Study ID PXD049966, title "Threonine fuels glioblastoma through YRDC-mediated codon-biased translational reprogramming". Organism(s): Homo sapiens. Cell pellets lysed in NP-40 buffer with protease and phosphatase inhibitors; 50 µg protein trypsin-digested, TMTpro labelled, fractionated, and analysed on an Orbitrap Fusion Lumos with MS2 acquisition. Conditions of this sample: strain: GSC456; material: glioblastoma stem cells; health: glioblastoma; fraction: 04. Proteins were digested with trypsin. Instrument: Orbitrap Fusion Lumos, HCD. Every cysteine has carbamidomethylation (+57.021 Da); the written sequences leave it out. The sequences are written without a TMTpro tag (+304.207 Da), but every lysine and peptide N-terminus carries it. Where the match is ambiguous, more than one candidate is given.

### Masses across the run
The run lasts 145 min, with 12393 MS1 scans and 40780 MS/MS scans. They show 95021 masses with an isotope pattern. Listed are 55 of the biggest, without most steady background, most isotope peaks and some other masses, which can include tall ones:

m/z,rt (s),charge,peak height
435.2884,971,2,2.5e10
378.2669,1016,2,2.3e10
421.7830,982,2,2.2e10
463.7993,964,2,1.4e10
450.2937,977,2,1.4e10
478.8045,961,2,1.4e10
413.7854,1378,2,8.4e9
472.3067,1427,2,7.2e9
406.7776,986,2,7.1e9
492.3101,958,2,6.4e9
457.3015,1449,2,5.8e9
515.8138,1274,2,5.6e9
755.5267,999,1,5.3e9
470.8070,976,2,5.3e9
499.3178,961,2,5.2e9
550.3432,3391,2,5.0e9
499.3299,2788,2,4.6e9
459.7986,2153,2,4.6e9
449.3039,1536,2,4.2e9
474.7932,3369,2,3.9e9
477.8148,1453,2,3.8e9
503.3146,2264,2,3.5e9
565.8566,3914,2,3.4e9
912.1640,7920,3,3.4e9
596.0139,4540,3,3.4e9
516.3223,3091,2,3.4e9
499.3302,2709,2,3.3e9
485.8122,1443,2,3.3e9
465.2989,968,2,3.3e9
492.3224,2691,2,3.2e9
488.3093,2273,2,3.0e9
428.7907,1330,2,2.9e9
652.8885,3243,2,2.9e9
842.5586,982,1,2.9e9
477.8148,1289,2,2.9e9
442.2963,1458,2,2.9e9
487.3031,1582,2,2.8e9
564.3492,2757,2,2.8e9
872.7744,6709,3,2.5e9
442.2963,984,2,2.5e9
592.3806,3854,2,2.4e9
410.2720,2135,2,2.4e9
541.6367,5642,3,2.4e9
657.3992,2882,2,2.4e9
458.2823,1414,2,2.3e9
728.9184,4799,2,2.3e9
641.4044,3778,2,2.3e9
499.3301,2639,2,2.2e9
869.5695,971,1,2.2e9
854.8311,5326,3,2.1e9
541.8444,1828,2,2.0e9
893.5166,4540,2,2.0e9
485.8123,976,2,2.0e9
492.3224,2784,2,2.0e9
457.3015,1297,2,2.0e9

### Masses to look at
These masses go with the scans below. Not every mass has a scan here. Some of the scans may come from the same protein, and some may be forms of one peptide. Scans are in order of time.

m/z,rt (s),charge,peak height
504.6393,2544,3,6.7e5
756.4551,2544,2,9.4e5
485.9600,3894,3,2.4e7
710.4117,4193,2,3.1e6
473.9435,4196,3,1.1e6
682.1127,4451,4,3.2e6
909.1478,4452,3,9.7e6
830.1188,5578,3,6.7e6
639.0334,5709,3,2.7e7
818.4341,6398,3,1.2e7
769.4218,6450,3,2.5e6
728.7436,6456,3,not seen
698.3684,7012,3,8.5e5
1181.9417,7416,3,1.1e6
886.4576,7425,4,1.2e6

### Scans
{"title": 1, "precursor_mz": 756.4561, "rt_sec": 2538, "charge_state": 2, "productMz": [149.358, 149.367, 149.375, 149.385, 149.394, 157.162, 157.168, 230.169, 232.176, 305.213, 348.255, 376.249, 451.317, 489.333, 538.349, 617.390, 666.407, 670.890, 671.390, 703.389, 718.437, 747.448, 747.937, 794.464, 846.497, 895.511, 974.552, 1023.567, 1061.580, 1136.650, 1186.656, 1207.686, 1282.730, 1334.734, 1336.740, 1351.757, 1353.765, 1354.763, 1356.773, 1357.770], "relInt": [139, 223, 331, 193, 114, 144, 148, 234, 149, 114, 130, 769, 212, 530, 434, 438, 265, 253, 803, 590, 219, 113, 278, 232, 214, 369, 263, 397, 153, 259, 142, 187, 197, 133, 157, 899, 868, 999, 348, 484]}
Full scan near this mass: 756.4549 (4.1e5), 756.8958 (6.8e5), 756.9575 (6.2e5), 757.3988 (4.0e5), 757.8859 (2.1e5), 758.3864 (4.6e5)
Explained peaks: 451.317 (y1 +K); 538.349 (y2 +S); 666.407 (y3 +Q); 794.464 (y4 +Q); 895.511 (y5 +T); 1023.567 (y6 +Q); 1136.650 (y7 +I); 376.249 (b1 +A); 489.333 (b2 +I); 617.390 (b3 +Q); 718.437 (b4 +T); 846.497 (b5 +Q); 974.552 (b6 +Q); 1061.580 (b7 +S); 348.255 (a1); 747.448 (prec-H2O++); 747.937 (prec-NH3++); 305.213 (tag ion)
Likeliest peptide: AIQTQQSK, near certain
From: Mitochondrial import receptor subunit TOM40 homolog (TOMM40, O96008)

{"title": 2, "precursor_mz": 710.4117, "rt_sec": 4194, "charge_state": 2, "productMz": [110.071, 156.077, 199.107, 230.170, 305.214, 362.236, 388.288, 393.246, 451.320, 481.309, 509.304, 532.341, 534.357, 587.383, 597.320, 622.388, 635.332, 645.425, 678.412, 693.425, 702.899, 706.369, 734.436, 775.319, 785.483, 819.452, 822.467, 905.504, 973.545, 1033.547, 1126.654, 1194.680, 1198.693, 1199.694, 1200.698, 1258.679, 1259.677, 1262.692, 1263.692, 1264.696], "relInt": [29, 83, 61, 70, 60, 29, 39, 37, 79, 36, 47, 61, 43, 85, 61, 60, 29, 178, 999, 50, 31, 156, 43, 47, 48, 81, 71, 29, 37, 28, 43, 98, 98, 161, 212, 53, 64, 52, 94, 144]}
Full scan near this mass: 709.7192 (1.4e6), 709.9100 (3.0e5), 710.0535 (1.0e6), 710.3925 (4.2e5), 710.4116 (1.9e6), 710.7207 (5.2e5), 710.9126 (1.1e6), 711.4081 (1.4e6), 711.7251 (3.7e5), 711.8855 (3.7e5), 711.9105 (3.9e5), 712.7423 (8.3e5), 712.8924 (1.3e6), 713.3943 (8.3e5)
Explained peaks: 451.320 (y1 +K); 362.236 (b1 +G); 509.304 (b2 +F); 622.388 (b3 +L); 693.425 (b4 +A); 822.467 (b5 +E); 534.357 (y2-CH4SO); 734.436 (y4-CH4SO); 905.504 (b6-CH4SO); 481.309 (a2); 678.412 (prec-CH4SO++); 305.214 (tag ion)
Likeliest peptide: GFLAEM[Oxidation]K, very likely
From: Retrotransposon Gag-like protein 8A (RTL8A, Q9BWD3) (or a close relative)

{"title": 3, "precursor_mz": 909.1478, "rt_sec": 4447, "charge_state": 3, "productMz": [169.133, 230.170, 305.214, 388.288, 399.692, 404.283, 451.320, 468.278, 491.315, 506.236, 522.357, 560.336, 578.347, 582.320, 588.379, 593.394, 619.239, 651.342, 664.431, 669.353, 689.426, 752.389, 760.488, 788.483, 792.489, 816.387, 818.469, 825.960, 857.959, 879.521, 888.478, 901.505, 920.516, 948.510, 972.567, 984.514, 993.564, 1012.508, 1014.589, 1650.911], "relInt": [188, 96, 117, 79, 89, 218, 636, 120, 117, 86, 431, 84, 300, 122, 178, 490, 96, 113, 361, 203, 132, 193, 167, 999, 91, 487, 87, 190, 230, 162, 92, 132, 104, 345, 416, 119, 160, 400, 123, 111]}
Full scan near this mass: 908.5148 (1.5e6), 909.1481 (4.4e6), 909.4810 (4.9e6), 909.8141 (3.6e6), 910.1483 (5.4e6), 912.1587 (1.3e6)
Explained peaks: 451.320 (y1 +K); 522.357 (y2 +A); 593.394 (y3 +A); 664.431 (y4 +A); 792.489 (y5 +Q); 879.521 (y6 +S); 993.564 (y7 +N); 404.283 (b1 +V); 491.315 (b2 +S); 578.347 (b3 +S); 788.483 (b5 +PL); 972.567 (b7 +PS); 560.336 (b3-H2O); 760.488 (a5); 619.239 (int. PSAM[Oxidation]TD); 305.214 (tag ion)
Likeliest peptide: VSSPLPSPSAM[Oxidation]TDAANSQAAAK, near certain
From: Transcriptional repressor p66-beta (GATAD2B, Q8WXI9)

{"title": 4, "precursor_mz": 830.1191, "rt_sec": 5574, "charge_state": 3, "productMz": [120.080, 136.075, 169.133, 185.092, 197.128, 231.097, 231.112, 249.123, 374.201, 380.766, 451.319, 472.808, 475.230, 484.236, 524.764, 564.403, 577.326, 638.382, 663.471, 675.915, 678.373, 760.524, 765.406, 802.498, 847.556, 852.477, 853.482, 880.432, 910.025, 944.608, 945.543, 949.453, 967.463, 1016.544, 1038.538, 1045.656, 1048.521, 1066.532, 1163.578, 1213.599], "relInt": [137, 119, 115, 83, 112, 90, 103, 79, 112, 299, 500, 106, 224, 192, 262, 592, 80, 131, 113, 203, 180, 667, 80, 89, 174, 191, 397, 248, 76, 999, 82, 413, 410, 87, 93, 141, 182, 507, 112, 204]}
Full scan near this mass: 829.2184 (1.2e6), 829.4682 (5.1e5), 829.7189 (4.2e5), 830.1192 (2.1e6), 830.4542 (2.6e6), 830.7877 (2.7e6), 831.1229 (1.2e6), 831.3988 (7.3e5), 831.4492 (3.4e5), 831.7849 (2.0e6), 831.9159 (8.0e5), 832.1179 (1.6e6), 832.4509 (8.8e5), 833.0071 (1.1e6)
Explained peaks: 451.319 (y1 +K); 564.403 (y2 +L); 663.471 (y3 +V); 760.524 (y4 +P); 380.766 (y4++); 847.556 (y5 +S); 944.608 (y6 +P); 472.808 (y6++); 1045.656 (y7 +T); 638.382 (y9++ +TE); 577.326 (b3 +ANS); 678.373 (b4 +T); 765.406 (b5 +S); 880.432 (b6 +D); 967.463 (b7 +S); 1066.532 (b8 +V); 1213.599 (b9 +F); 949.453 (b7-H2O); 1048.521 (b8-H2O); 1038.538 (a8); 169.133 (int. PV-CO); 185.092 (int. PS); 197.128 (int. PV); 231.097 (int. TE); 231.112 (int. FT-H2O); 249.123 (int. FT); 120.080 (immonium F)
Likeliest peptide: ANSTSDSVFTETPSPVLK, near certain
From: Cdc42 effector protein 3 (CDC42EP3, Q9UKI2)

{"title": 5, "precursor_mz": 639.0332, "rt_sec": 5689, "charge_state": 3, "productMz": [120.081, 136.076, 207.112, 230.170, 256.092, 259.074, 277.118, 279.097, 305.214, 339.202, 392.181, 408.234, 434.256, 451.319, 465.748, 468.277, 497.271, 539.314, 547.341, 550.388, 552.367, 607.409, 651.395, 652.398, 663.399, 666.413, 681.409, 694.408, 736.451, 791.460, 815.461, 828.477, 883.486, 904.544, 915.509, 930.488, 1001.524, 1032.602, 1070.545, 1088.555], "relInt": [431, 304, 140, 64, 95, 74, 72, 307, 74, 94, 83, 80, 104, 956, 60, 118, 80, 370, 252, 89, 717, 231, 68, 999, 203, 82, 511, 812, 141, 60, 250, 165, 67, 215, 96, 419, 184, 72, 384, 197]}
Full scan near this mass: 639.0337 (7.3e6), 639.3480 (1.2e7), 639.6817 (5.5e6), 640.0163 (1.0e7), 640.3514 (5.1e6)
Explained peaks: 451.319 (y1 +K); 550.388 (y2 +V); 607.409 (y3 +G); 736.451 (y4 +E); 883.486 (y5 +M[Oxidation]); 434.256 (b1 +E); 547.341 (b2 +L); 694.408 (b3 +F); 791.460 (b4 +P); 904.544 (b5 +I); 1032.602 (b6 +Q); 497.271 (y6-H2O++); 666.413 (a3); 339.202 (int. PIQ); 120.081 (immonium F); 305.214 (tag ion)
Likeliest peptide: ELFPIQM[Oxidation]EGVK, near certain
From: Mitochondrial import receptor subunit TOM40 homolog (TOMM40, O96008)

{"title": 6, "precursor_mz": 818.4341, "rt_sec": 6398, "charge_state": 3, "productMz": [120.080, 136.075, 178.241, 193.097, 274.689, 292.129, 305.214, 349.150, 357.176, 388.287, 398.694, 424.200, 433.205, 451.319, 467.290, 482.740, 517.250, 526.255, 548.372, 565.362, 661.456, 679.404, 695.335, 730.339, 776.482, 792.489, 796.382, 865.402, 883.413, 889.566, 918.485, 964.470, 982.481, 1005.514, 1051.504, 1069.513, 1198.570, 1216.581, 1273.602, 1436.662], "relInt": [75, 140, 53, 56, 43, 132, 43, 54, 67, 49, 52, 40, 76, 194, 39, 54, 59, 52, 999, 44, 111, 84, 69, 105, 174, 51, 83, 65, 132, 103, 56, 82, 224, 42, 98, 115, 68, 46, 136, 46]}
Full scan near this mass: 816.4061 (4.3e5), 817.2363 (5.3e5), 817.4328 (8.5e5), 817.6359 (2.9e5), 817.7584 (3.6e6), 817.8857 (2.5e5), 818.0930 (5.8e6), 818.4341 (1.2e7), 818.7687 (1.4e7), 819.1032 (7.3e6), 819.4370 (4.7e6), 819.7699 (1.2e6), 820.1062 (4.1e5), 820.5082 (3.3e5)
Explained peaks: 451.319 (y1 +K); 548.372 (y2 +P); 274.689 (y2++); 661.456 (y3 +L); 776.482 (y4 +D); 889.566 (y5 +L); 695.335 (b3 +M[Oxidation]QD); 796.382 (b4 +T); 883.413 (b5 +S); 982.481 (b6 +V); 1069.513 (b7 +S); 1216.581 (b8 +F); 1273.602 (b9 +G); 1436.662 (b10 +Y); 865.402 (b5-H2O); 918.485 (b6-CH4SO); 964.470 (b6-H2O); 1005.514 (b7-CH4SO); 1051.504 (b7-H2O); 1198.570 (b8-H2O); 292.129 (int. YQ); 349.150 (int. GYQ); 357.176 (int. QLD); 120.080 (immonium F); 136.075 (immonium Y); 305.214 (tag ion)
Likeliest peptide: M[Oxidation]QDTSVSFGYQLDLPK, near certain
From: Mitochondrial import receptor subunit TOM40 homolog (TOMM40, O96008)

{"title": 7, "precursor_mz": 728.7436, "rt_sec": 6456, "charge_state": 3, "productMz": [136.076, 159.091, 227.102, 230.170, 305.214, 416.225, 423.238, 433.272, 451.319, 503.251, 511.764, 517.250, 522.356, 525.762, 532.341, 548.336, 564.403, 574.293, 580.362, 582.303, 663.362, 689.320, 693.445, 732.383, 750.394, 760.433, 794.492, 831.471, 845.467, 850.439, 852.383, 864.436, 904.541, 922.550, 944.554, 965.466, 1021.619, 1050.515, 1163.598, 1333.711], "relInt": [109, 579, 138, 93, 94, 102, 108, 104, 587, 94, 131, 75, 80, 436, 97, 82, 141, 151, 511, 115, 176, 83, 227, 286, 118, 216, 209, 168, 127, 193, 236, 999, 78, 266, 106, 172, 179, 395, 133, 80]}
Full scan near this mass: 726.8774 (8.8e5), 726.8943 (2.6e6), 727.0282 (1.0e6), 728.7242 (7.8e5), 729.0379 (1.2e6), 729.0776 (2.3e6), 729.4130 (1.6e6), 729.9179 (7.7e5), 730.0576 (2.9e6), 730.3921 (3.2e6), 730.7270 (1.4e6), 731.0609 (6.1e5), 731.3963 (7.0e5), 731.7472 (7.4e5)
Explained peaks: 451.319 (y1 +K); 580.362 (y2 +E); 693.445 (y3 +L); 794.492 (y4 +T); 433.272 (y5++ +A); 922.550 (y6 +G); 1021.619 (y7 +V); 548.336 (b3 +GSV); 663.362 (b4 +D); 750.394 (b5 +S); 864.436 (b6 +N); 1050.515 (b7 +W); 1163.598 (b8 +I); 904.541 (y6-H2O); 732.383 (b5-H2O); 159.091 (immonium W); 305.214 (tag ion)
Likeliest peptide: GSVDSNWIVGATLEK, near certain
From: Mitochondrial import receptor subunit TOM40 homolog (TOMM40, O96008)

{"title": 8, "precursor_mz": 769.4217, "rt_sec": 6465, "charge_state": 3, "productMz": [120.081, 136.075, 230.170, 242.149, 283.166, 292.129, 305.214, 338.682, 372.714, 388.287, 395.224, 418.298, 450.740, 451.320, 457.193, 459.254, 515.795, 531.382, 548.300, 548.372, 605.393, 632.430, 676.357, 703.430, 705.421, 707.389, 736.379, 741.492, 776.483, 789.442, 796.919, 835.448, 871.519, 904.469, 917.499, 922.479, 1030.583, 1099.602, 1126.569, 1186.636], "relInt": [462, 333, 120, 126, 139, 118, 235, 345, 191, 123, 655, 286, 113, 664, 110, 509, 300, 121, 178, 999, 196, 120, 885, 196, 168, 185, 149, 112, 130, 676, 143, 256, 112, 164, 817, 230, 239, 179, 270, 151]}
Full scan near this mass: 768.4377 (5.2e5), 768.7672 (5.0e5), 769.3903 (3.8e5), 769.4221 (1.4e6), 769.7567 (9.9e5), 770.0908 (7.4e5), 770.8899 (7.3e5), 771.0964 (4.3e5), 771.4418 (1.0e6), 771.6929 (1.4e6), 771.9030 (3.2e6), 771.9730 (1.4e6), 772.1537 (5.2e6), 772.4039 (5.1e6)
Against scan 6, the neutral mass is about 147.04 Da lighter. Shared peaks include that scan's y1, y2 and y4. Moved by the same mass: scan 6's b3 to 548.300 (b2 here), b5 to 736.379 (b4 here), b6 to 835.448 (b5 here), b7 to 922.479 (b6 here), b9 to 1126.569 (b8 here).
Explained peaks: 451.320 (y1 +K); 548.372 (y2 +P); 776.483 (y4 +DL); 548.300 (b2 +QD); 736.379 (b4 +TS); 835.448 (b5 +V); 922.479 (b6 +S); 1126.569 (b8 +FG); 904.469 (b6-H2O); 292.129 (int. SFG); 120.081 (immonium F); 136.075 (immonium Y); 305.214 (tag ion)
Likeliest peptide: QDTSVSFGYQLDLPK, near certain
From: Mitochondrial import receptor subunit TOM40 homolog (TOMM40, O96008)

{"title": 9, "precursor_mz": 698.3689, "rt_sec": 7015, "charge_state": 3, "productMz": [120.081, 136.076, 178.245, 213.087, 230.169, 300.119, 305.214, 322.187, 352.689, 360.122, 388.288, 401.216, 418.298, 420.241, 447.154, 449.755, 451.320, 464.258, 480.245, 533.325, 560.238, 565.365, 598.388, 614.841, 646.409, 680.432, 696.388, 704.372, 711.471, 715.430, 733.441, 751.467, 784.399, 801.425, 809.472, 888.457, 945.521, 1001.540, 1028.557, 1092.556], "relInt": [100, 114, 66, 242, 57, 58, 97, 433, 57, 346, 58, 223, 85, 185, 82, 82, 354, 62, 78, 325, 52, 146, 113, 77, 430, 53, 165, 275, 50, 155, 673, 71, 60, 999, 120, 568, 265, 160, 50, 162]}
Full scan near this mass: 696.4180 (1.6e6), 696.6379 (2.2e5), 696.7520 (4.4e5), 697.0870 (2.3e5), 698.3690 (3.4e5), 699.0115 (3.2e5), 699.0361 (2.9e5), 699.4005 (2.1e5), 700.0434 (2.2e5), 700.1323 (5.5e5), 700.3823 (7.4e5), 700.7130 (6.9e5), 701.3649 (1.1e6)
Explained peaks: 322.187 (y2 +FR); 704.372 (y6); 352.689 (y6++); 801.425 (y7 +P); 401.216 (y7++); 888.457 (y8 +S); 1001.540 (y9 +I); 420.241 (b1 +D); 533.325 (b2 +I); 646.409 (b3 +L); 733.441 (b4 +S); 945.521 (b6 +PD); 1092.556 (b7 +M[Oxidation]); 784.399 (y7-NH3); 715.430 (b4-H2O); 1028.557 (b7-CH4SO); 213.087 (int. PD); 300.119 (int. SPD); 360.122 (int. PDM[Oxidation]); 447.154 (int. SPDM[Oxidation]); 480.245 (int. PPLGD); 560.238 (int. PDM[Oxidation]IS); 120.081 (immonium F); 305.214 (tag ion)
Likeliest peptide: DILSPDM[Oxidation]ISPPLGDFR, near certain
From: Cdc42 effector protein 3 (CDC42EP3, Q9UKI2)

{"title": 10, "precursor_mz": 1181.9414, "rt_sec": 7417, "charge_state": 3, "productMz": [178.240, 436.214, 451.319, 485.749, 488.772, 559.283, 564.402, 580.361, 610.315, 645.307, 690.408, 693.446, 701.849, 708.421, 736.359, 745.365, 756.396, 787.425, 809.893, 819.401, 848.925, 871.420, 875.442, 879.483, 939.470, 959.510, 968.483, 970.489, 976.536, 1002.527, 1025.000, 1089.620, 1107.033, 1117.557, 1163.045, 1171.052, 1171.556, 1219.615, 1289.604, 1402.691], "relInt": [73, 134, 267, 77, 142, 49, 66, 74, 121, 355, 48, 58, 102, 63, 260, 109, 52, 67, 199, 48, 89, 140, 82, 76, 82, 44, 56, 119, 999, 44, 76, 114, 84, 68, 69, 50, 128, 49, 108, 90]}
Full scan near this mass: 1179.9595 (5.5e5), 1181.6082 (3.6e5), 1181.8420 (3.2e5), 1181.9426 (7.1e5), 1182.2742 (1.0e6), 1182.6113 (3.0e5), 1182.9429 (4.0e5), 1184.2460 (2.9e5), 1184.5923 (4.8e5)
Explained peaks: 451.319 (y1 +K); 580.361 (y2 +E); 708.421 (y3 +Q); 879.483 (y5 +GN); 976.536 (y6 +P); 488.772 (y6++); 1089.620 (y7 +L); 756.396 (b4); 871.420 (b5 +D); 436.214 (b5++); 970.489 (b6 +V); 485.749 (b6++); 1117.557 (b7 +F); 559.283 (b7++); 1289.604 (b9 +GD); 645.307 (b9++); 1402.691 (b10 +I); 701.849 (b10++); 745.365 (b11++ +S); 875.442 (b13++ +FL); 939.470 (b14++ +Q); 1025.000 (b16++ +GN); 1171.052 (b18++ +YE); 690.408 (y3-H2O); 959.510 (y6-NH3); 736.359 (b11-H2O++); 809.893 (b12-H2O++); 1171.556 (b18++ iso1)
Likeliest peptide: EGQHDVFGDISFLQGNYELLPGNQEK isolated at M+1, near certain
From: Cdc42 effector protein 3 (CDC42EP3, Q9UKI2)

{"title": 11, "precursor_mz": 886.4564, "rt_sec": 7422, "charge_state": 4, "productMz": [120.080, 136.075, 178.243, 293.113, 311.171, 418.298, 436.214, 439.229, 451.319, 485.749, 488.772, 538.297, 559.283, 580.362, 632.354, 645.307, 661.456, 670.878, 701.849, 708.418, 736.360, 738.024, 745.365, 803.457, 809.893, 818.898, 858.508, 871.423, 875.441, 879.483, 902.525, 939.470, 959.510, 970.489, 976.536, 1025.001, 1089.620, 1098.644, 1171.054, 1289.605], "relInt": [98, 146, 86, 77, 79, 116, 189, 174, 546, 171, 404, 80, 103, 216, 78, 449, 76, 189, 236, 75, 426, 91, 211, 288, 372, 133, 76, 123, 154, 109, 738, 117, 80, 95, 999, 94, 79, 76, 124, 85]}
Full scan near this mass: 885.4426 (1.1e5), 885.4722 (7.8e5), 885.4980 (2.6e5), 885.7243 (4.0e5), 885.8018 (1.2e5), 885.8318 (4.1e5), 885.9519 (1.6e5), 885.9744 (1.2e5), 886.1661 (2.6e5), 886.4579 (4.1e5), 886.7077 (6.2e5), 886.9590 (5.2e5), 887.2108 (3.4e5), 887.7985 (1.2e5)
Explained peaks: 451.319 (y1 +K); 580.362 (y2 +E); 708.418 (y3 +Q); 879.483 (y5 +GN); 976.536 (y6 +P); 488.772 (y6++); 1089.620 (y7 +L); 871.423 (b5); 436.214 (b5++); 970.489 (b6 +V); 485.749 (b6++); 559.283 (b7++ +F); 1289.605 (b9 +GD); 645.307 (b9++); 701.849 (b10++ +I); 745.365 (b11++ +S); 818.898 (b12++ +F); 875.441 (b13++ +L); 939.470 (b14++ +Q); 1025.001 (b16++ +GN); 1171.054 (b18++ +YE); 959.510 (y6-NH3); 736.360 (b11-H2O++); 809.893 (b12-H2O++); 293.113 (int. YE); 120.080 (immonium F); 136.075 (immonium Y)
Likeliest peptide: EGQHDVFGDISFLQGNYELLPGNQEK, near certain
From: Cdc42 effector protein 3 (CDC42EP3, Q9UKI2)

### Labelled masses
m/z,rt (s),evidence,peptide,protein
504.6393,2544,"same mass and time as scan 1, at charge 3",AIQTQQSK,TOMM40
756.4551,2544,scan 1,AIQTQQSK,TOMM40
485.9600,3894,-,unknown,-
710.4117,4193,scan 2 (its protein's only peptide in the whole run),GFLAEM[Oxidation]K,RTL8A (or a close relative) (rests on one peptide)
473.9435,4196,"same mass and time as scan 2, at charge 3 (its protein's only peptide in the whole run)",GFLAEM[Oxidation]K,RTL8A (or a close relative) (rests on one peptide)
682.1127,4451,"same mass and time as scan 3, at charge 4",VSSPLPSPSAM[Oxidation]TDAANSQAAAK,GATAD2B
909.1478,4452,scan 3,VSSPLPSPSAM[Oxidation]TDAANSQAAAK,GATAD2B
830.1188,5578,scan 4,ANSTSDSVFTETPSPVLK,CDC42EP3
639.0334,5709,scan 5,ELFPIQM[Oxidation]EGVK,TOMM40
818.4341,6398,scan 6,M[Oxidation]QDTSVSFGYQLDLPK,TOMM40
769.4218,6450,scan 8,QDTSVSFGYQLDLPK,TOMM40
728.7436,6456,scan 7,GSVDSNWIVGATLEK,TOMM40
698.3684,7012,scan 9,DILSPDM[Oxidation]ISPPLGDFR,CDC42EP3
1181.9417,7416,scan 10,EGQHDVFGDISFLQGNYELLPGNQEK isolated at M+1,CDC42EP3
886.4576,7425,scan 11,EGQHDVFGDISFLQGNYELLPGNQEK,CDC42EP3

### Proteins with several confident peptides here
- Scans 1, 5, 6, 7 and 8: 5 peptides of Mitochondrial import receptor subunit TOM40 homolog (TOMM40, O96008). These scans cover residues 92-102, 177-184, 294-309 and 316-330 of its 361 residues.
- Scans 4, 9, 10 and 11: 3 peptides of Cdc42 effector protein 3 (CDC42EP3, Q9UKI2). These scans cover residues 24-39, 47-72 and 87-104 of its 254 residues.